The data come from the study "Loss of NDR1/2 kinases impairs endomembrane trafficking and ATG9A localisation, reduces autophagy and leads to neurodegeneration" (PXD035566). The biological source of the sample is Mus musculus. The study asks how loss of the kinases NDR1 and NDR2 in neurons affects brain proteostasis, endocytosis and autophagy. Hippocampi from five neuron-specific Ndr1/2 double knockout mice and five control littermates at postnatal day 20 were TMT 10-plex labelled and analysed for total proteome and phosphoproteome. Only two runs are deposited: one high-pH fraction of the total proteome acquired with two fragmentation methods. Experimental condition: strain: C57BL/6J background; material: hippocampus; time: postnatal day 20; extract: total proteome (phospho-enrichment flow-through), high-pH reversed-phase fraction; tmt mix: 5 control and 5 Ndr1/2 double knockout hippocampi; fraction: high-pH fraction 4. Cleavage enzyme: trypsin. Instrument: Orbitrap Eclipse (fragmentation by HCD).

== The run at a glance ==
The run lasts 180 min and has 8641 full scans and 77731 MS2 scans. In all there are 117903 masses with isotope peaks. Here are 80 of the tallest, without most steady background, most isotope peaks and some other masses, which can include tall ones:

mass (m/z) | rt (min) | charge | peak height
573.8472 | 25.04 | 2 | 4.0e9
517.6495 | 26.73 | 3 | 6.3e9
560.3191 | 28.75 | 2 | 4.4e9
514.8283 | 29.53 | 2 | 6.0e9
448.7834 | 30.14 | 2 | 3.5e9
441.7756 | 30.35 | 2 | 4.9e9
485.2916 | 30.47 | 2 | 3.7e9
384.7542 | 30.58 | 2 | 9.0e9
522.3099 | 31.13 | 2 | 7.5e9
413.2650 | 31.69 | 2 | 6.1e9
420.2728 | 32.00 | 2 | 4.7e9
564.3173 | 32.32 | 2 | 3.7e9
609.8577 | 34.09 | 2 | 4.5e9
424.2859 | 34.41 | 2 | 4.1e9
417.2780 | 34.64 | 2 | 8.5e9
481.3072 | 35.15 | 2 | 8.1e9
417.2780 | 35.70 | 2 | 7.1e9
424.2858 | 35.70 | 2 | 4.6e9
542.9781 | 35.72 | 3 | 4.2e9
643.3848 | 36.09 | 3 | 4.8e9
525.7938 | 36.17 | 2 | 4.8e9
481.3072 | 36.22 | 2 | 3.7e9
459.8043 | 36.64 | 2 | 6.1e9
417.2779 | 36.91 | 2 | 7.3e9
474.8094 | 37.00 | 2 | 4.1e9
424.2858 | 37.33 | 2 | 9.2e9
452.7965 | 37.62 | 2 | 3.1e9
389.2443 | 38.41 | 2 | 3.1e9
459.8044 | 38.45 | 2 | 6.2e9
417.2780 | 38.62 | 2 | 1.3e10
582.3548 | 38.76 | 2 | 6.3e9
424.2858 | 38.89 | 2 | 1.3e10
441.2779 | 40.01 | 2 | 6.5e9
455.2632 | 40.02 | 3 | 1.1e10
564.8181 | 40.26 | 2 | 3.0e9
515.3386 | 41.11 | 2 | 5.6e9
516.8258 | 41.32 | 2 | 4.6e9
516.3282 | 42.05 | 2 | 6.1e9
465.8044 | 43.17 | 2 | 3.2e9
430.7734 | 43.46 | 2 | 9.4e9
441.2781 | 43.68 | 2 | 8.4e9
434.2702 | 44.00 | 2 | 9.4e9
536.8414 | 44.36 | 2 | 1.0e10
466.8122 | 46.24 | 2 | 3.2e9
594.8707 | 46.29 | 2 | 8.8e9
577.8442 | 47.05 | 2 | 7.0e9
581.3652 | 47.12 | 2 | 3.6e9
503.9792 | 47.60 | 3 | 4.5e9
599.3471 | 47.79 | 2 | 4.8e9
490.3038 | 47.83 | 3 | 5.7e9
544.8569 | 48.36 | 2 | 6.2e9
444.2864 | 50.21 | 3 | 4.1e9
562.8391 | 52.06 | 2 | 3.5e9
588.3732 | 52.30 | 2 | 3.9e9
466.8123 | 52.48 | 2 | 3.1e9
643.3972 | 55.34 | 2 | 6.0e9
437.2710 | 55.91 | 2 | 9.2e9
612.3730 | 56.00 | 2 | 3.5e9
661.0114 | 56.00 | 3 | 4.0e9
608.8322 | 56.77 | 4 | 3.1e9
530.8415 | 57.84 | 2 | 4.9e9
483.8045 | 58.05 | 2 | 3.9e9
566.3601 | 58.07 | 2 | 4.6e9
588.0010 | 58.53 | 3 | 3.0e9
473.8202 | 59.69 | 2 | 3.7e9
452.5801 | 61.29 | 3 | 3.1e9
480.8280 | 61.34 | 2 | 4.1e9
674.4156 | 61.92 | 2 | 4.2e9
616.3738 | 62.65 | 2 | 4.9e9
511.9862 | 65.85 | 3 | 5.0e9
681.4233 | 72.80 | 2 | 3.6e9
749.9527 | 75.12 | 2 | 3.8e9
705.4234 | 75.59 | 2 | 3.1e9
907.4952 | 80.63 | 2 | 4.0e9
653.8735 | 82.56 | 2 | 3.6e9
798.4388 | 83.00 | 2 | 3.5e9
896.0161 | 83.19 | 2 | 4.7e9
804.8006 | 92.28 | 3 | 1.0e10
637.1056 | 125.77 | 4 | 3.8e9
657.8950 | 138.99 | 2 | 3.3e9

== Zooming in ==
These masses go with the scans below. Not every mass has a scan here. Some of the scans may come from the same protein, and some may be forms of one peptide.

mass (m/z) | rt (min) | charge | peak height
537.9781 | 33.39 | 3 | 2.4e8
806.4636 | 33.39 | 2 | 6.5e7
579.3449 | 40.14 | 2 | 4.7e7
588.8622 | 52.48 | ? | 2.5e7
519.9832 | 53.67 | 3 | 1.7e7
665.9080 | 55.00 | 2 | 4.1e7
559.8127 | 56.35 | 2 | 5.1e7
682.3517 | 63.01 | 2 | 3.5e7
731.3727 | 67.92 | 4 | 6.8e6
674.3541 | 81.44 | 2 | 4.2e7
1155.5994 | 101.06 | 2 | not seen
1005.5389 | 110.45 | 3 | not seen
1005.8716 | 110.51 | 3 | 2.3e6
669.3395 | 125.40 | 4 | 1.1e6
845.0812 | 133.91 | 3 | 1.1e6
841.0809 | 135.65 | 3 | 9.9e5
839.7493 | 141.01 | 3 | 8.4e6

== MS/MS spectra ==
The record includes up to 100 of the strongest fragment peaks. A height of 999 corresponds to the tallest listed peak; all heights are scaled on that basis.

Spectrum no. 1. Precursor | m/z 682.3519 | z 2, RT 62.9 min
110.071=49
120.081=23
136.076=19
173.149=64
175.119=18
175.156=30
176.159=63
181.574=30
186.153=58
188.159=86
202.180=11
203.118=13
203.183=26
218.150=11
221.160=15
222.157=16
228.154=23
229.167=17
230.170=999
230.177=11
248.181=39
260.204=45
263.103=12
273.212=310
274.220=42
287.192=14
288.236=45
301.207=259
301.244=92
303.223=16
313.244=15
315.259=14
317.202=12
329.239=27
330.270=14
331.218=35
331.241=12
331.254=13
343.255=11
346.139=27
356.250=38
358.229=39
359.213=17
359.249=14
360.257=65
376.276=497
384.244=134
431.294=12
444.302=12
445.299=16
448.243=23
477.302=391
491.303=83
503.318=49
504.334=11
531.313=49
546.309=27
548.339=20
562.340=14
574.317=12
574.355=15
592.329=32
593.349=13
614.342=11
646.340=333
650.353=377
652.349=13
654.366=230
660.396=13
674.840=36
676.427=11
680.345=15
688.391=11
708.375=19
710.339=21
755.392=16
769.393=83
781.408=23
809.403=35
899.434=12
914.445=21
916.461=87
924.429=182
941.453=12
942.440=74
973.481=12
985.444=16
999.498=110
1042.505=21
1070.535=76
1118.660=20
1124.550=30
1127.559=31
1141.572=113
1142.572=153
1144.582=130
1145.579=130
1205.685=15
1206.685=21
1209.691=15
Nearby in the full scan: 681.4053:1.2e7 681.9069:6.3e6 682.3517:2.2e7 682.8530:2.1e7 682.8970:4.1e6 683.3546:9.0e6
Leading candidate: (+229.16)-AM(+15.99)FDYDK(+229.16), probability 99%
Labelled peaks: 230.170 (cleaved tag), 376.276 (y1), 650.353 (p-CH4SO^2), 646.340 (b4-CH4SO), 273.212 (a1), 301.207 (b1), 654.366 (y3), 924.429 (b6-CH4SO), 384.244 (b2-CH4SO), 999.498 (y6-CH4SO), 916.461 (y5), 769.393 (y4), 491.303 (y2), 531.313 (b3-CH4SO), 809.403 (b5-CH4SO), 120.081 (Imm-F), 448.243 (b2), 710.339 (b4), 136.076 (Imm-Y), 359.249 (y1-NH3), 899.434 (y5-NH3)

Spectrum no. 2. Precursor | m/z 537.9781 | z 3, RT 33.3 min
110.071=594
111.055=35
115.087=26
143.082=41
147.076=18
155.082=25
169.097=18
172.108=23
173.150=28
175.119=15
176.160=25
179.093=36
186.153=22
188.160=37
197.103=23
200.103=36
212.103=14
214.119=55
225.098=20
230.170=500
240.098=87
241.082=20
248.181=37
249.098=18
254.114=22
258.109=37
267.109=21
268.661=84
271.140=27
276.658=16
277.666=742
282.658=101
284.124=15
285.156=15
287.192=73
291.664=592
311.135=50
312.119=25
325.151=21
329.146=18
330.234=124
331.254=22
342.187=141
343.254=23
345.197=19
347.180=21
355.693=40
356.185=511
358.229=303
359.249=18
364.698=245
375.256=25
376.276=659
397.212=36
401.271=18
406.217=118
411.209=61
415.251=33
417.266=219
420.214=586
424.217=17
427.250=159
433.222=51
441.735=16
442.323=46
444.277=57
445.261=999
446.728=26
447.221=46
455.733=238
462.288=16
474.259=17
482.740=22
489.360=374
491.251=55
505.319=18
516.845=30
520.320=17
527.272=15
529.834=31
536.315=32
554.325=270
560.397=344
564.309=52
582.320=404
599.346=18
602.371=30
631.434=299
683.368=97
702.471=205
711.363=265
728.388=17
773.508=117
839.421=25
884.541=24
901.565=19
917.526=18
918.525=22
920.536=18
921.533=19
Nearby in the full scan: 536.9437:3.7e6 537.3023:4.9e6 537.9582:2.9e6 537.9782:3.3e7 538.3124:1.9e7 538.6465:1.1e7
Leading candidate: (+229.16)-GASHEQAAAALK(+229.16), probability 99%
Labelled peaks: 445.261 (b3), 376.276 (y1), 110.071 (Imm-H), 291.664 (b4^2), 420.214 (b6^2), 356.185 (b5^2), 230.170 (cleaved tag), 582.320 (b4), 489.360 (y2), 560.397 (y3), 358.229 (b2), 631.434 (y4), 554.325 (a4), 711.363 (b5), 455.733 (b7^2), 417.266 (a3), 702.471 (y5), 427.250 (b3-H2O), 330.234 (a2), 773.508 (y6), 282.658 (b4-H2O^2), 683.368 (a5), 240.098 (EQ-H2O internal), 287.192 (b1), 411.209 (b6-H2O^2), 214.119 (AAA internal), 491.251 (b8^2), 564.309 (b4-H2O), 311.135 (EQA-H2O internal), 447.221 (b7-NH3^2), 143.082 (AA internal), 258.109 (EQ internal), 200.103 (QA internal), 271.140 (QAA internal), 115.087 (AA-CO internal), 446.728 (b7-H2O^2), 839.421 (b6), 884.541 (y7-NH3), 172.108 (QA-CO internal), 197.103 (SH-CO internal), 482.740 (b8-NH3^2), 347.180 (b5-H2O^2), 267.109 (HE internal), 225.098 (SH internal), 901.565 (y7), 329.146 (EQA internal), 359.249 (y1-NH3), 249.098 (HE-H2O internal), 285.156 (AAAA internal)

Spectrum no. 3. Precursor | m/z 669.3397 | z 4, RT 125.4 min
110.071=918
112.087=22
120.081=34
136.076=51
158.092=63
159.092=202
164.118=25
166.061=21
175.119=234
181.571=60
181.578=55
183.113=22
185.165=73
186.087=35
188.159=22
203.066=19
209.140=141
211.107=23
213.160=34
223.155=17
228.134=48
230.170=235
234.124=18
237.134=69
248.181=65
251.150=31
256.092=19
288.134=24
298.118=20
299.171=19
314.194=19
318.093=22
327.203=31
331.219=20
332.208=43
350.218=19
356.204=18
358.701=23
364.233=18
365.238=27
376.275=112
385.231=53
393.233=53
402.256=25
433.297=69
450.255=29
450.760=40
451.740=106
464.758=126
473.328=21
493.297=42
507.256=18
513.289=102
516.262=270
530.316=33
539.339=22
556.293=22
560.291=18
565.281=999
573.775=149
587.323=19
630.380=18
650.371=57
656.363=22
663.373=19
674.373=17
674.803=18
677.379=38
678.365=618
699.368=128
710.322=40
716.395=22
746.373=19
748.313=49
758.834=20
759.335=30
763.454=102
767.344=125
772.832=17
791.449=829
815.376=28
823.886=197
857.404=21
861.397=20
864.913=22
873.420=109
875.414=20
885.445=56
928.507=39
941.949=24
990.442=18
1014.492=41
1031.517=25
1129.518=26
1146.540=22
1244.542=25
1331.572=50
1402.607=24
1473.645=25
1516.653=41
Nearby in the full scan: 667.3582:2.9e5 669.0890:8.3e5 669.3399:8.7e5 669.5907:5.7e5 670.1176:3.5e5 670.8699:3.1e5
Leading candidate: (+229.16)-YGDILHVINASDDEWWQARR at M+1, probability 99%
Labelled peaks: 565.281 (b3), 110.071 (Imm-H), 791.449 (b5), 678.365 (b4), 516.262 (y7^2), 230.170 (cleaved tag), 175.119 (y1), 159.092 (Imm-W), 823.886 (y13^2), 573.775 (y8^2), 209.140 (HV-CO internal), 699.368 (y5-NH3), 464.758 (b6^2), 767.344 (y12^2), 873.420 (y14^2), 451.740 (y6^2), 763.454 (a5), 513.289 (y4-NH3), 185.165 (VI-CO internal), 237.134 (HV internal), 158.092 (y1-NH3), 650.371 (a4), 885.445 (y6-NH3), 385.231 (y3-NH3), 393.233 (b1), 136.076 (Imm-Y), 1331.572 (y10-NH3), 228.134 (IN internal), 1014.492 (y7-NH3), 1516.653 (y12-NH3), 710.322 (y11^2), 928.507 (b6), 186.087 (NA internal), 213.160 (VI internal), 530.316 (y4), 251.150 (LH internal), 327.203 (VIN internal), 759.335 (y12-NH3^2 isotope), 450.255 (b2), 815.376 (y13-NH3^2), 365.238 (a1), 1129.518 (y8-NH3), 1244.542 (y9-NH3), 402.256 (y3), 1031.517 (y7), 1402.607 (y11-NH3), 941.949 (y15^2), 358.701 (y5^2), 716.395 (y5), 112.087 (Imm-R-NH3), 864.913 (y14-NH3^2), 1146.540 (y8), 318.093 (SDD internal), 331.219 (y2), 758.834 (y12-NH3^2), 350.218 (LHV internal), 663.373 (b10^2), 299.171 (INA internal), 314.194 (y2-NH3), 203.066 (SD internal), 674.803 (y10^2), 356.204 (QAR internal), 364.233 (ILH internal), 507.256 (y7-H2O^2), 223.155 (LH-CO internal)

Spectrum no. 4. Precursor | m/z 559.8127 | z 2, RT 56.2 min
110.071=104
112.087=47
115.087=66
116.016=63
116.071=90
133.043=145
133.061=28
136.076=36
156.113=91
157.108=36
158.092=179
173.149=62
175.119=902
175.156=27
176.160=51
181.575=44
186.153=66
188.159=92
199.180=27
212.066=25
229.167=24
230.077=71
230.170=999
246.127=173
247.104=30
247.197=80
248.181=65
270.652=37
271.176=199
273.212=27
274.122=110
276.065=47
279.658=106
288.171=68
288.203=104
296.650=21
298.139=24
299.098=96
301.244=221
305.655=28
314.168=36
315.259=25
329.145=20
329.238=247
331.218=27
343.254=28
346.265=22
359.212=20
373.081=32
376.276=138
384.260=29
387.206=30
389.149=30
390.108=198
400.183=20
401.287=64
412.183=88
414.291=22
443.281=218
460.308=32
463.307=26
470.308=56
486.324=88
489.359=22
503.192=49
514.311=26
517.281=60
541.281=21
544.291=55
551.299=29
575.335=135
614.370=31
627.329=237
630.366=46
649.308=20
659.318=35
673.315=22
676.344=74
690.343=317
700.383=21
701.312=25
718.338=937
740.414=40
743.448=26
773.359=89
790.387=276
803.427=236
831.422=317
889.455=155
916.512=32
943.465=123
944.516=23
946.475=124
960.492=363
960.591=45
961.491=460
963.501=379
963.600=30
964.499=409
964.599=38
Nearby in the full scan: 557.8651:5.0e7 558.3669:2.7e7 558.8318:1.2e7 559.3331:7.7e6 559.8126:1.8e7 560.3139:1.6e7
Leading candidate: (+229.16)-VNDC(+57.02)ILR, probability 95%
Labelled peaks: 230.170 (cleaved tag), 718.338 (b4), 175.119 (y1), 831.422 (b5), 690.343 (a4), 790.387 (y6), 329.238 (b1), 803.427 (a5), 301.244 (a1), 443.281 (b2), 271.176 (y2-NH3), 390.108 (NDC(+57.02) internal), 158.092 (y1-NH3), 133.043 (Imm-C(cam)), 288.203 (y2), 773.359 (y6-NH3), 676.344 (y5), 401.287 (y3), 544.291 (y4-NH3), 503.192 (NDC(+57.02)I internal), 112.087 (Imm-R-NH3), 157.108 (y1-H2O), 659.318 (y5-NH3), 389.149 (DC(+57.02)I internal), 387.206 (C(+57.02)IL internal), 384.260 (y3-NH3), 551.299 (p-NH3^2), 701.312 (b4-NH3), 541.281 (b3-NH3)

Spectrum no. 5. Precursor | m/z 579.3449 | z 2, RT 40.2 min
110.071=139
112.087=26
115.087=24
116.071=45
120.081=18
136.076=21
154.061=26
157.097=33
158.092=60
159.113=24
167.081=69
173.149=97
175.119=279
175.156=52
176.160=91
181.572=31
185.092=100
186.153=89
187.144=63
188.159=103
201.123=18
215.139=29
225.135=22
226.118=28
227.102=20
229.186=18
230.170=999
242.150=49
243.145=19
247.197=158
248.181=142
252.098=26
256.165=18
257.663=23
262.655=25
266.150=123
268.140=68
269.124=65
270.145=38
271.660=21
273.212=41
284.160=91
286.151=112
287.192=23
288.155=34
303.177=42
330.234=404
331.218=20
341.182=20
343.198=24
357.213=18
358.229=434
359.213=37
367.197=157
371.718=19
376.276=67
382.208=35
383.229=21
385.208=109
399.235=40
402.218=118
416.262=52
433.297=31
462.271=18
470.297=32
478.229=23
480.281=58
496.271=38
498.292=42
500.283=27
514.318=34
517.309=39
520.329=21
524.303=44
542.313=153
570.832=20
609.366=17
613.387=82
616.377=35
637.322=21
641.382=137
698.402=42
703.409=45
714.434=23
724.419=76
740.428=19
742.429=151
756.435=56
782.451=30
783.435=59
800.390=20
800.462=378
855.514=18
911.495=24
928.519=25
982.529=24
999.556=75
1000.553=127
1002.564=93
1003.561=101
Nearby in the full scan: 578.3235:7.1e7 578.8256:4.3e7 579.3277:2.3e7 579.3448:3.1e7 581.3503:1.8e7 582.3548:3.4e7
Leading candidate: (+229.16)-QPSVTLQR, probability 99%
Labelled peaks: 230.170 (cleaved tag), 358.229 (b1), 330.234 (a1), 800.462 (y7), 175.119 (y1), 542.313 (b3), 742.429 (b5), 641.382 (b4), 266.150 (PSV-H2O internal), 286.151 (y2-NH3), 385.208 (PSVT internal), 284.160 (PSV internal), 613.387 (a4), 724.419 (b5-H2O), 158.092 (y1-NH3), 783.435 (y7-NH3), 416.262 (y3), 703.409 (y6), 524.303 (b3-H2O), 303.177 (y2), 498.292 (PSVTL internal), 399.235 (y3-NH3), 517.309 (y4), 270.145 (SVT-H2O internal), 616.377 (y5), 288.155 (SVT internal), 514.318 (a3), 782.451 (y7-H2O), 500.283 (y4-NH3), 112.087 (Imm-R-NH3), 343.198 (TLQ internal), 714.434 (a5), 570.832 (p-NH3^2), 855.514 (b6)

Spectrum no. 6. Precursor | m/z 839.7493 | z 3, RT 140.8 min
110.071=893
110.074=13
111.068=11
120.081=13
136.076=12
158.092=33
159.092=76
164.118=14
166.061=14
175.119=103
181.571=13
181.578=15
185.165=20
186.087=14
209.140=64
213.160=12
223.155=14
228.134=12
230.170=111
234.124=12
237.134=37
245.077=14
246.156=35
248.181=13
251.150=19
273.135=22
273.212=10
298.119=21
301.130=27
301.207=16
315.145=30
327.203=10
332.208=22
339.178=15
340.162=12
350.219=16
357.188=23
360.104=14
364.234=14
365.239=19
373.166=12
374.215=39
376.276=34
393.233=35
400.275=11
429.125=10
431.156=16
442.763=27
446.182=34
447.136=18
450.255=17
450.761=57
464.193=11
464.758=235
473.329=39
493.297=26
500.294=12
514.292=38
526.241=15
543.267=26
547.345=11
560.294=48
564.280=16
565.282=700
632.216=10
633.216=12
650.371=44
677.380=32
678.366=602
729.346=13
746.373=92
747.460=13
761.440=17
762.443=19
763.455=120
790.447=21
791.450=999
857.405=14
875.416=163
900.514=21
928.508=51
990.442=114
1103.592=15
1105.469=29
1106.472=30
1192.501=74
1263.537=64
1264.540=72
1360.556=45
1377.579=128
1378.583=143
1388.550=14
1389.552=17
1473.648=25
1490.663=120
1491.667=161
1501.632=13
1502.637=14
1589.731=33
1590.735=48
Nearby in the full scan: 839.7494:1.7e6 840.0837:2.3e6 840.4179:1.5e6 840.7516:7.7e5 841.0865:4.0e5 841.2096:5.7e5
Leading candidate: (+229.16)-YGDILHVINASDDEWWQAR, probability 99%
Labelled peaks: 791.450 (b5), 110.071 (Imm-H), 565.282 (b3), 678.366 (b4), 464.758 (b6^2), 875.416 (y6), 1491.667 (y12 isotope), 1378.583 (y11 isotope), 1377.579 (y11), 1490.663 (y12), 763.455 (a5), 990.442 (y7), 230.170 (cleaved tag), 175.119 (y1), 746.373 (y5), 159.092 (Imm-W), 1192.501 (y9), 1264.540 (y10 isotope), 209.140 (HV-CO internal), 1263.537 (y10), 928.508 (b6), 560.294 (y4), 1590.735 (y13 isotope), 1360.556 (y11-NH3), 650.371 (a4), 374.215 (y3), 514.292 (b7^2), 237.134 (HV internal), 393.233 (b1), 246.156 (y2), 158.092 (y1-NH3), 1589.731 (y13), 1106.472 (y8 isotope), 315.145 (WQ internal), 1105.469 (y8), 543.267 (y4-NH3), 1473.648 (y12-NH3), 357.188 (y3-NH3), 900.514 (a6), 185.165 (VI-CO internal), 251.150 (LH internal), 365.239 (a1), 447.136 (SDDE internal), 450.255 (b2), 431.156 (DEW internal), 350.219 (LHV internal), 186.087 (NA internal), 364.234 (ILH internal), 360.104 (DDE internal), 245.077 (DE internal), 857.405 (y6-H2O), 223.155 (LH-CO internal), 729.346 (y5-NH3), 228.134 (IN internal), 213.160 (VI internal), 136.076 (Imm-Y), 373.166 (WW internal), 327.203 (VIN internal)

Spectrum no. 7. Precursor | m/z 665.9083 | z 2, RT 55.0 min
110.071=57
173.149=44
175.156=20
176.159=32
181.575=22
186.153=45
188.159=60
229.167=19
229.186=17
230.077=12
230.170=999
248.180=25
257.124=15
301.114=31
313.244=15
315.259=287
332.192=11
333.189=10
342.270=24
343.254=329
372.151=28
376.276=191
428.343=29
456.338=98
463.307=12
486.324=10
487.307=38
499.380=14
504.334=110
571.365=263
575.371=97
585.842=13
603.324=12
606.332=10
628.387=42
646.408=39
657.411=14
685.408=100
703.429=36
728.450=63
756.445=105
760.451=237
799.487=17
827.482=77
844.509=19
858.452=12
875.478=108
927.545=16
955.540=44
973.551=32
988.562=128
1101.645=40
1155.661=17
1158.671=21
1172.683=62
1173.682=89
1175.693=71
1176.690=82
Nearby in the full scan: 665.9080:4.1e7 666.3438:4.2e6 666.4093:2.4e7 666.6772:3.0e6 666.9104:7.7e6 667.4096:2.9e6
Leading candidate: (+229.16)-IIDGGAAQK(+229.16), probability 99%
Labelled peaks: 230.170 (cleaved tag), 343.254 (b1), 315.259 (a1), 571.365 (b3), 760.451 (y6), 376.276 (y1), 988.562 (y8), 504.334 (y2), 875.478 (y7), 756.445 (b6), 685.408 (b5), 456.338 (b2), 575.371 (y3), 827.482 (b7), 728.450 (a6), 955.540 (b8), 628.387 (b4), 646.408 (y4), 487.307 (y2-NH3), 703.429 (y5), 301.114 (DGGA internal), 428.343 (a2), 799.487 (a7), 927.545 (a8), 257.124 (GGAA internal), 657.411 (a5), 230.077 (DGG internal), 858.452 (y7-NH3), 486.324 (y2-H2O)

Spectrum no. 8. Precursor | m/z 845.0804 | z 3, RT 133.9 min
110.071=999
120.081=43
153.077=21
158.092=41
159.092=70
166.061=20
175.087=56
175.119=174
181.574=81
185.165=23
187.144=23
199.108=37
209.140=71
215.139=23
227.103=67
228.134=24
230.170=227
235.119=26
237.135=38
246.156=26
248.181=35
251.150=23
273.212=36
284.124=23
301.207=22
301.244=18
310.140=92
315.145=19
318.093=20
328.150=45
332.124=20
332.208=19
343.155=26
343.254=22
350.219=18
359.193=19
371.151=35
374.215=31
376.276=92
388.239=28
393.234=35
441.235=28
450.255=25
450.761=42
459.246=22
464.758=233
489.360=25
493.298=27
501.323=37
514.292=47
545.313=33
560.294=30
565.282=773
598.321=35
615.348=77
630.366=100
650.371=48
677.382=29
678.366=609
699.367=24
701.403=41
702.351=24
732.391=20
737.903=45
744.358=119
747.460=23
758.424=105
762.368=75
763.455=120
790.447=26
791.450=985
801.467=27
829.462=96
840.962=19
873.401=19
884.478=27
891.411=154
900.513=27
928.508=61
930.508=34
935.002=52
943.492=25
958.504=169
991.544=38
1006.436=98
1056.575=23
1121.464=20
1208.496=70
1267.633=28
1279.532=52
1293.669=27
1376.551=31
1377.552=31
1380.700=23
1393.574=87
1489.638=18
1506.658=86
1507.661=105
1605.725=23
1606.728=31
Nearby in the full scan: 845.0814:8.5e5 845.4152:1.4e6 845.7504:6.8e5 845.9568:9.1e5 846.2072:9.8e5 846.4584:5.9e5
Compared with scan 6, this peptide measures about 15.99 Da heavier. Recurring here: that scan's b5, b6, b6^2, b7^2, y1, y2, y3 and y4. Shifted by that mass: that scan's y5 to 762.368, y6 to 891.411, y7 to 1006.436, y8 to 1121.464, y9 to 1208.496.
Leading candidate: (+229.16)-YGDILHVINASDDEW(+15.99)WQAR, probability 85%
Labelled peaks: 110.071 (Imm-H), 791.450 (b5), 565.282 (b3), 678.366 (b4), 464.758 (b6^2), 230.170 (cleaved tag), 175.119 (y1), 891.411 (y6), 763.455 (a5), 1507.661 (y12 isotope), 1006.436 (y7), 1393.574 (y11), 1506.658 (y12), 762.368 (y5), 209.140 (HV-CO internal), 159.092 (Imm-W), 1208.496 (y9), 928.508 (b6), 1279.532 (y10), 650.371 (a4), 514.292 (b7^2), 158.092 (y1-NH3), 237.135 (HV internal), 393.234 (b1), 1606.728 (y13 isotope), 1376.551 (y11-NH3), 1377.552 (y11-NH3 isotope), 374.215 (y3), 560.294 (y4), 900.513 (a6), 246.156 (y2), 450.255 (b2), 228.134 (IN internal), 1605.725 (y13), 251.150 (LH internal), 332.124 (EW(+15.99) internal), 1121.464 (y8), 318.093 (SDD internal), 315.145 (WQ internal), 873.401 (y6-H2O), 350.219 (LHV internal), 1489.638 (y12-NH3)

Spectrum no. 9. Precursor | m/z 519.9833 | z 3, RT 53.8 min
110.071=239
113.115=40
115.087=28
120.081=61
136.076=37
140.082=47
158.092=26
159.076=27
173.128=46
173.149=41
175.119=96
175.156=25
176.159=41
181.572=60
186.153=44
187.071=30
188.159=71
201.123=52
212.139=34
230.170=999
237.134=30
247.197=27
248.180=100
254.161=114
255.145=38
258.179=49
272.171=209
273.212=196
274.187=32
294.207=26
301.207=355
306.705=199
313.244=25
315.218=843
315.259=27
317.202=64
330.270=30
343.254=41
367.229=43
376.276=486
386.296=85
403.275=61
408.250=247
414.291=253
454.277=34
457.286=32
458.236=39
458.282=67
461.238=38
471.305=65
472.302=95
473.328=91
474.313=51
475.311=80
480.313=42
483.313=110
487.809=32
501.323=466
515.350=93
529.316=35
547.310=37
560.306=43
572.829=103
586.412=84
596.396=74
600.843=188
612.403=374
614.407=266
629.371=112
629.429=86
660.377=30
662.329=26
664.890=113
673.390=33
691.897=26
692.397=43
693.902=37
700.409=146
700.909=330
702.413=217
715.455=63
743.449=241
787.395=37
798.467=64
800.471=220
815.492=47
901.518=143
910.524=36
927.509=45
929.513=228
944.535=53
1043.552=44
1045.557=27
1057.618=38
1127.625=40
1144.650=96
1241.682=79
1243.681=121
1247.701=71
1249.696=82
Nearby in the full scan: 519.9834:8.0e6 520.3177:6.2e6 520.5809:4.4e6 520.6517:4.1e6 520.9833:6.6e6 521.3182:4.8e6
Leading candidate: (+229.16)-AISLEGEPRK(+229.16), probability 99%
Labelled peaks: 230.170 (cleaved tag), 315.218 (y3^2), 376.276 (y1), 501.323 (b3), 612.403 (y3-NH3), 301.207 (b1), 614.407 (b4), 414.291 (b2), 408.250 (y5^2), 743.449 (b5), 929.513 (b7), 800.471 (b6), 306.705 (y3-NH3^2), 273.212 (a1), 901.518 (a7), 254.161 (PR internal), 629.371 (y9^2), 483.313 (b3-H2O), 572.829 (y8^2), 1144.650 (y8), 515.350 (y2-NH3), 473.328 (a3), 629.429 (y3), 386.296 (a2), 586.412 (a4), 596.396 (b4-H2O), 798.467 (y5-NH3), 715.455 (a5), 944.535 (y6), 201.123 (IS internal), 258.179 (y2-NH3^2), 815.492 (y5), 173.128 (IS-CO internal), 927.509 (y6-NH3), 1127.625 (y8-NH3), 1057.618 (y7), 529.316 (y7^2), 187.071 (EG internal), 159.076 (EG-CO internal)

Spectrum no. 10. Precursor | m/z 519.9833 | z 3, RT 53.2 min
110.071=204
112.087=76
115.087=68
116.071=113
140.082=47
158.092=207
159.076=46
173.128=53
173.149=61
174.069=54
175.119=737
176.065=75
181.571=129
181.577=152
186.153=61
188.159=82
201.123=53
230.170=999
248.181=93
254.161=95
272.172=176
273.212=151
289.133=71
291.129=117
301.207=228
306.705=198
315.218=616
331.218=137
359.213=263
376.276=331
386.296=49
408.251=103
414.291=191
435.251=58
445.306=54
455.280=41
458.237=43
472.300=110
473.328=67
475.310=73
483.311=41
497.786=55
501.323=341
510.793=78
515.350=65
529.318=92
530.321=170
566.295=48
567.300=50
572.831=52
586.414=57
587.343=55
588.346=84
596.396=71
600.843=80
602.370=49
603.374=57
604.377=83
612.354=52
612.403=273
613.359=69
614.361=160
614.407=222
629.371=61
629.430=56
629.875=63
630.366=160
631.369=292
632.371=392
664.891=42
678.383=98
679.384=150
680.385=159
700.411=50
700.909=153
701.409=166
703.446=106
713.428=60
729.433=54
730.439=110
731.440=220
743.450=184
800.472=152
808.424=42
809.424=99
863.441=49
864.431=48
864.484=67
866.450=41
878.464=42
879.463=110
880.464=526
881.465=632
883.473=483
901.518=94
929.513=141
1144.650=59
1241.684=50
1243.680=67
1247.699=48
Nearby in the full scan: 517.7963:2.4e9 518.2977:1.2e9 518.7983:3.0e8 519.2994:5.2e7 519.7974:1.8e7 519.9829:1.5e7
The same precursor as scan 9. Recurring here: that scan's y1, y3, y3^2, y5^2, y7^2, y8, y8^2 and y9^2.
Leading candidate: (+229.16)-AISLEGEPRK(+229.16), probability 99%
Labelled peaks: 230.170 (cleaved tag), 315.218 (y3^2), 501.323 (b3), 376.276 (y1), 612.403 (y3-NH3), 301.207 (b1), 614.407 (b4), 306.705 (y3-NH3^2), 414.291 (b2), 743.450 (b5), 800.472 (b6), 273.212 (a1), 929.513 (b7), 408.251 (y5^2), 901.518 (a7), 529.318 (y7^2), 112.087 (Imm-R-NH3), 596.396 (b4-H2O), 473.328 (a3), 515.350 (y2-NH3), 629.875 (y9^2 isotope), 629.371 (y9^2), 1144.650 (y8), 586.414 (a4), 629.430 (y3), 572.831 (y8^2), 386.296 (a2), 483.311 (b3-H2O)

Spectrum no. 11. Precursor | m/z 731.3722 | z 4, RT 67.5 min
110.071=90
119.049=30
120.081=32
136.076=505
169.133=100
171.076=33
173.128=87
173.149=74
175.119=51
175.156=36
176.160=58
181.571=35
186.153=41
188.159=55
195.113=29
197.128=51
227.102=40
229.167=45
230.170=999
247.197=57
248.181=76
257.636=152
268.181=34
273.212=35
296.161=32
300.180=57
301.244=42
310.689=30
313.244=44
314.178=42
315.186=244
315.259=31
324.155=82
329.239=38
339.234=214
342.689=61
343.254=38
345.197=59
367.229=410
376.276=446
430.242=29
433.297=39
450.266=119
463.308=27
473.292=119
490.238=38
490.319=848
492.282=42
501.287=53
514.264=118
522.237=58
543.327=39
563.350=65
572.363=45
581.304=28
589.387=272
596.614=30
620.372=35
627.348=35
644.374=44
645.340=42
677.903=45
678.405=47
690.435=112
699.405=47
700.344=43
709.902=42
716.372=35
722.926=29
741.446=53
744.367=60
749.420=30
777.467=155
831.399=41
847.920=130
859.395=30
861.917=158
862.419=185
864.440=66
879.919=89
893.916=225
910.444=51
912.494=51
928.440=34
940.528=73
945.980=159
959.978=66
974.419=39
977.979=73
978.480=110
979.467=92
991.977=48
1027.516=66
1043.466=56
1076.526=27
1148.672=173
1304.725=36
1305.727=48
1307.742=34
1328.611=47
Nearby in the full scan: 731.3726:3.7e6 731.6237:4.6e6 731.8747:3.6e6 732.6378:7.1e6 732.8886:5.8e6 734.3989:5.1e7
Leading candidate: (+229.16)-HM(+15.99)LGEDDYTRPPEPVYSTVNK(+229.16), probability 99%
Labelled peaks: 230.170 (cleaved tag), 490.319 (y2), 136.076 (Imm-Y), 376.276 (y1), 367.229 (b1), 589.387 (y3), 893.916 (b13^2), 339.234 (a1), 777.467 (y5), 257.636 (b2^2), 450.266 (b2-CH4SO), 473.292 (y2-NH3), 514.264 (b2), 690.435 (y4), 169.133 (PV-CO internal), 979.467 (b7-CH4SO), 110.071 (Imm-H), 324.155 (PPE internal), 940.528 (y6), 864.440 (b6-CH4SO), 563.350 (b3-CH4SO), 342.689 (b4^2), 522.237 (b7^2), 1043.466 (b7), 197.128 (PV internal), 991.977 (b15^2), 572.363 (y3-NH3), 314.178 (b3^2), 227.102 (PE internal), 620.372 (b4-CH4SO), 627.348 (b3), 928.440 (b6), 195.113 (PP internal)

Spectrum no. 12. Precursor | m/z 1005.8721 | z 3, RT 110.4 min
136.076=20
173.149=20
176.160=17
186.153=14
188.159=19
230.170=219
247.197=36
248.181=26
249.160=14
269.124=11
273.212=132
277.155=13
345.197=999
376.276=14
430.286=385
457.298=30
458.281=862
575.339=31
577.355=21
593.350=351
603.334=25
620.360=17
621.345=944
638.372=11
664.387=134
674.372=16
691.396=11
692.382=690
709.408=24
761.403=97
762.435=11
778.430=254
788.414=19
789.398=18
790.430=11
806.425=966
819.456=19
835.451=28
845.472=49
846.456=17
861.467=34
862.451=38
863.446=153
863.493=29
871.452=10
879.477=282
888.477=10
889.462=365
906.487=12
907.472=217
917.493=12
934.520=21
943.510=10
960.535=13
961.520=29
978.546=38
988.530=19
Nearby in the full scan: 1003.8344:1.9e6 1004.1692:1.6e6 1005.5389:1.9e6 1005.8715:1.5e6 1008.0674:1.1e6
Leading candidate: (+229.16)-GAGQTVTIIAQYQPEDYARFEAK(+229.16) at M+1, probability 60%
Labelled peaks: 430.286 (y2-NH3), 230.170 (cleaved tag), 136.076 (Imm-Y), 376.276 (y1)

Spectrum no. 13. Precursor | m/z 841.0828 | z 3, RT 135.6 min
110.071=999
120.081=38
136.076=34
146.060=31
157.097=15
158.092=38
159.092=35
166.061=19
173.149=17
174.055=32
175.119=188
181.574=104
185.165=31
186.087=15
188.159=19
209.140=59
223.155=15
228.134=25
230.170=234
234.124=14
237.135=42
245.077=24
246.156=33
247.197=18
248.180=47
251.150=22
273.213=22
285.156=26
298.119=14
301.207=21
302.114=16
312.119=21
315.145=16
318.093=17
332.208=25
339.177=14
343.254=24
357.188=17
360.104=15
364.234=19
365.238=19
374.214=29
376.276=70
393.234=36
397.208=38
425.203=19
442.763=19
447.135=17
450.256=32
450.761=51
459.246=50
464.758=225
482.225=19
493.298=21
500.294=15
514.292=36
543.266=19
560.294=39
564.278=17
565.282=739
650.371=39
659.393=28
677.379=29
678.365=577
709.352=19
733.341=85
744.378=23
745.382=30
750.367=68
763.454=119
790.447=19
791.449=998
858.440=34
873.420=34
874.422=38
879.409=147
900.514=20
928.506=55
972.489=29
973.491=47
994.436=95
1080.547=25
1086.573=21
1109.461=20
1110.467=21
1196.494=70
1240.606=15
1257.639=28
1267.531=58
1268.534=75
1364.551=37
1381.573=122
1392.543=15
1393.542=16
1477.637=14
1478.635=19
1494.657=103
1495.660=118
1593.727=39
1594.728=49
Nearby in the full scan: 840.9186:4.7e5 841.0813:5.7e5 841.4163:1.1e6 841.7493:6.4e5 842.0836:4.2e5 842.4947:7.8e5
Against scan 6, the neutral mass is about 4.00 Da heavier. Recurring here: scan 6's b5, b6, b6^2, b7^2, y1, y2, y3 and y4. Moved by the same mass: scan 6's y5 to 750.367, y6 to 879.409, y7 to 994.436, y8 to 1109.461, y9 to 1196.494.
Leading candidate: (+229.16)-YGDILHVINASDDEW(+3.99)WQAR, probability 90%
Labelled peaks: 110.071 (Imm-H), 791.449 (b5), 565.282 (b3), 678.365 (b4), 230.170 (cleaved tag), 464.758 (b6^2), 175.119 (y1), 879.409 (y6), 1381.573 (y11), 763.454 (a5), 1495.660 (y12 isotope), 1494.657 (y12), 994.436 (y7), 733.341 (y5-NH3), 1268.534 (y10 isotope), 1196.494 (y9), 750.367 (y5), 209.140 (HV-CO internal), 1267.531 (y10), 928.506 (b6), 1594.728 (y13 isotope), 237.135 (HV internal), 560.294 (y4), 650.371 (a4), 1593.727 (y13), 158.092 (y1-NH3), 1364.551 (y11-NH3), 393.234 (b1), 514.292 (b7^2), 159.092 (Imm-W), 136.076 (Imm-Y), 246.156 (y2), 450.256 (b2), 374.214 (y3), 228.134 (IN internal), 245.077 (DE internal), 251.150 (LH internal), 1110.467 (y8 isotope), 1109.461 (y8), 900.514 (a6), 365.238 (a1), 364.234 (ILH internal), 543.266 (y4-NH3), 1478.635 (y12-NH3 isotope), 357.188 (y3-NH3), 318.093 (SDD internal), 447.135 (SDDE internal), 315.145 (WQ internal), 186.087 (NA internal), 360.104 (DDE internal), 223.155 (LH-CO internal), 1477.637 (y12-NH3)

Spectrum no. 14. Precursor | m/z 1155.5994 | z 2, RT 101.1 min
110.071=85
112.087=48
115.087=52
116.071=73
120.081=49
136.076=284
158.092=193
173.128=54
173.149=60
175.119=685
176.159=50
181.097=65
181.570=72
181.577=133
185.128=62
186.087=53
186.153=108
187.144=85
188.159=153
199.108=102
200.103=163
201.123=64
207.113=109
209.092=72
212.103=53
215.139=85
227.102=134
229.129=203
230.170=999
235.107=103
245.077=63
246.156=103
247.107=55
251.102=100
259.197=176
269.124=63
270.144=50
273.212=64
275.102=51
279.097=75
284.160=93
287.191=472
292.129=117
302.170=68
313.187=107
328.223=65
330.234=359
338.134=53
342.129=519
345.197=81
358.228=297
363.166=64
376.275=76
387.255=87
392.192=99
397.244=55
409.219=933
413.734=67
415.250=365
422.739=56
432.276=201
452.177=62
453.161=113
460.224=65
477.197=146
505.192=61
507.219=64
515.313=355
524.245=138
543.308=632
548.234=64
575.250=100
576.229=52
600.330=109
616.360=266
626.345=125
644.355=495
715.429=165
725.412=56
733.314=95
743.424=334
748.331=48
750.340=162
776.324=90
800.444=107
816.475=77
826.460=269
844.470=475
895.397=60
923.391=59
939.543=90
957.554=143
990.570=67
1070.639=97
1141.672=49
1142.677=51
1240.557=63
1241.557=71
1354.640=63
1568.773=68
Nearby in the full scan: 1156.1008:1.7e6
Leading candidate: (+229.16)-GAGQTVTIIAQYQPEDYAR, probability 99%
Labelled peaks: 230.170 (cleaved tag), 409.219 (y3), 175.119 (y1), 543.308 (b4), 342.129 (PED internal), 644.355 (b5), 844.470 (b7), 287.191 (b1), 415.250 (b3), 330.234 (a2), 515.313 (a4), 743.424 (b6), 358.228 (b2), 136.076 (Imm-Y), 826.460 (b7-H2O), 616.360 (a5), 229.129 (y2-NH3), 158.092 (y1-NH3), 259.197 (a1), 715.429 (a6), 200.103 (AQ internal), 750.340 (y6), 957.554 (b8), 524.245 (y4), 227.102 (PE internal), 626.345 (b5-H2O), 292.129 (QY internal), 207.113 (YA-CO internal), 313.187 (IAQ internal), 235.107 (YA internal), 246.156 (y2), 199.108 (PE-CO internal), 251.102 (DY-CO internal), 392.192 (y3-NH3), 1070.639 (b9), 733.314 (y6-NH3), 284.160 (TVT-H2O internal), 939.543 (b8-H2O), 387.255 (a3), 215.139 (TI internal), 187.144 (TI-CO internal), 816.475 (a7), 279.097 (DY internal), 209.092 (PE-H2O internal), 1241.557 (y10 isotope), 302.170 (TVT internal), 328.223 (TII internal), 507.219 (y4-NH3), 363.166 (AQY internal), 201.123 (TV internal), 245.077 (ED internal), 1240.557 (y10), 185.128 (IA internal), 505.192 (PEDY internal), 725.412 (b6-H2O), 173.128 (TV-CO internal), 186.087 (GQ internal), 576.229 (PEDYA internal), 1142.677 (b10 isotope), 1141.672 (b10), 112.087 (Imm-R-NH3)

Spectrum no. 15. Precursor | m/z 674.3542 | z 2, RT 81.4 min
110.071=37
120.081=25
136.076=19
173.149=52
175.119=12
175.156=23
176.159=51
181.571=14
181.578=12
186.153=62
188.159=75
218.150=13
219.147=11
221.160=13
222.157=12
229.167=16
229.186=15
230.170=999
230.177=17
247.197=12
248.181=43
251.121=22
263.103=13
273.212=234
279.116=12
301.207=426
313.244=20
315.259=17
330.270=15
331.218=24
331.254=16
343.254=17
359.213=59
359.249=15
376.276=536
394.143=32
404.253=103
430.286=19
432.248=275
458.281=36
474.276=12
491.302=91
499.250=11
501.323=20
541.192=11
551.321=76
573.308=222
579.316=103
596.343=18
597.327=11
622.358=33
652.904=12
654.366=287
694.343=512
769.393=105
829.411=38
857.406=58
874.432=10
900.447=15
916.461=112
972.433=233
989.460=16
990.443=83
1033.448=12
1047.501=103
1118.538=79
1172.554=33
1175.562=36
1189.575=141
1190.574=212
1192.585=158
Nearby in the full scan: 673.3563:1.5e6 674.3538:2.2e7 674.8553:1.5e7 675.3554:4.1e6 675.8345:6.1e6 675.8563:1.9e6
Against scan 1, the neutral mass is about 16.00 Da lighter. The peaks in common include scan 1's b1, y1, y2, y3, y4 and y5. Moved by the same mass: that scan's b2 to 432.248, b4 to 694.343.
Leading candidate: (+229.16)-AMFDYDK(+229.16), probability 99%
Labelled peaks: 230.170 (cleaved tag), 376.276 (y1), 694.343 (b4), 301.207 (b1), 654.366 (y3), 432.248 (b2), 273.212 (a1), 972.433 (b6), 916.461 (y5), 769.393 (y4), 404.253 (a2), 1047.501 (y6), 579.316 (b3), 491.302 (y2), 551.321 (a3), 857.406 (b5), 829.411 (a5), 394.143 (MFD internal), 120.081 (Imm-F), 251.121 (MF-CO internal), 136.076 (Imm-Y), 359.249 (y1-NH3), 263.103 (FD internal), 279.116 (MF internal), 474.276 (y2-NH3), 541.192 (FDYD internal)

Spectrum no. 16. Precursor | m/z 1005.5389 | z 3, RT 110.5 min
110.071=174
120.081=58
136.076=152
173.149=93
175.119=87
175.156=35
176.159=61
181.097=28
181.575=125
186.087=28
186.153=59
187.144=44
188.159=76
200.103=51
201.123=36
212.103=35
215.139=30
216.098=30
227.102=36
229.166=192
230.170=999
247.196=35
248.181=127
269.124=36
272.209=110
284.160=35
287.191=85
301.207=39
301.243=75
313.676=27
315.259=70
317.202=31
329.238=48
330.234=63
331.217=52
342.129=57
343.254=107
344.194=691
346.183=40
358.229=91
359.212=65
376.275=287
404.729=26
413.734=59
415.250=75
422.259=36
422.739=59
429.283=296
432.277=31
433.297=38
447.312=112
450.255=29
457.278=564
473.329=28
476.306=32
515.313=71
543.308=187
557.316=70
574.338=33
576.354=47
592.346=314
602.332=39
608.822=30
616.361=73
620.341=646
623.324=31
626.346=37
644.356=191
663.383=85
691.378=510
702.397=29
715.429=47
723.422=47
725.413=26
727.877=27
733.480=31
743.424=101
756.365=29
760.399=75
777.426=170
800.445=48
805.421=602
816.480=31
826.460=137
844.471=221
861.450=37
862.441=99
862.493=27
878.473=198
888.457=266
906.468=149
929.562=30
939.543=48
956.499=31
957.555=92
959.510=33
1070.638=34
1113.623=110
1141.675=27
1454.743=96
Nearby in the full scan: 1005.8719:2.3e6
Relative to scan 14, the neutral mass is about 704.41 Da heavier. Shared peaks include scan 14's b3, b4, b5, b6, b7, b8, b9 and b10. Shifted by that mass: that scan's y3 to 1113.623 (y7 here), y6 to 1454.743 (y10 here).
Leading candidate: (+229.16)-GAGQTVTIIAQYQPEDYARFEAK(+229.16), probability 99%
Labelled peaks: 230.170 (cleaved tag), 376.275 (y1), 844.471 (b7), 644.356 (b5), 543.308 (b4), 136.076 (Imm-Y), 826.460 (b7-H2O), 447.312 (y2), 1113.623 (y7), 743.424 (b6), 1454.743 (y10), 957.555 (b8), 358.229 (b2), 287.191 (b1), 415.250 (b3), 616.361 (a5), 515.313 (a4), 557.316 (y7^2), 330.234 (a2), 120.081 (Imm-F), 342.129 (PED internal), 939.543 (b8-H2O), 723.422 (y4), 576.354 (y3), 715.429 (a6), 626.346 (b5-H2O), 1070.638 (b9), 816.480 (a7), 929.562 (a8), 1141.675 (b10), 727.877 (y10^2), 862.493 (y5-NH3), 725.413 (b6-H2O)

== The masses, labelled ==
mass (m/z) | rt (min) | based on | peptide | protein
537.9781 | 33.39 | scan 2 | (+229.16)-GASHEQAAAALK(+229.16) | Dlg2
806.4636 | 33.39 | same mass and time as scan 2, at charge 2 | (+229.16)-GASHEQAAAALK(+229.16) | Dlg2
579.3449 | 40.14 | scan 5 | (+229.16)-QPSVTLQR | Dlg2
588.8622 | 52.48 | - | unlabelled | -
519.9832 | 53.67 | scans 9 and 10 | (+229.16)-AISLEGEPRK(+229.16) | Dlg2
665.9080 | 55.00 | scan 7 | (+229.16)-IIDGGAAQK(+229.16) | Dlg2
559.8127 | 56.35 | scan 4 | (+229.16)-VNDC(+57.02)ILR | Dlg2 (or a close relative)
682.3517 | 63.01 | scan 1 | (+229.16)-AM(+15.99)FDYDK(+229.16) | Dlg2
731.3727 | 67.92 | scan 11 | (+229.16)-HM(+15.99)LGEDDYTRPPEPVYSTVNK(+229.16) | Dlg2
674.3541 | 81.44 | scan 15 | (+229.16)-AMFDYDK(+229.16) | Dlg2
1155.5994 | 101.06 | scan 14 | (+229.16)-GAGQTVTIIAQYQPEDYAR | Dlg2
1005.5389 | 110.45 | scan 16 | (+229.16)-GAGQTVTIIAQYQPEDYARFEAK(+229.16) | Dlg2
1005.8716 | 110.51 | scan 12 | (+229.16)-GAGQTVTIIAQYQPEDYARFEAK(+229.16) at M+1 (uncertain) | Dlg2, if the peptide is right
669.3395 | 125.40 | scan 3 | (+229.16)-YGDILHVINASDDEWWQARR at M+1 | Dlg2
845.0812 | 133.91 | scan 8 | (+229.16)-YGDILHVINASDDEW(+15.99)WQAR | Dlg2 (or a close relative)
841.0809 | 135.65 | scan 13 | (+229.16)-YGDILHVINASDDEW(+3.99)WQAR | Dlg2 (or a close relative)
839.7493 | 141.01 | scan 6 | (+229.16)-YGDILHVINASDDEWWQAR | Dlg2 (or a close relative)

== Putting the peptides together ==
- Scans 1, 2, 3, 4, 5, 6, 7, 8, 9, 10, 11, 13, 14, 15 and 16: 11 peptides of Disks large homolog 2 (Dlg2, Q91XM9). These scans cover residues 146-152, 227-235, 333-353, 404-421, 477-511, 543-549 and 564-583 of its 852 residues. 2 of the peptides could also come from a close relative. Scan 12 may belong here too.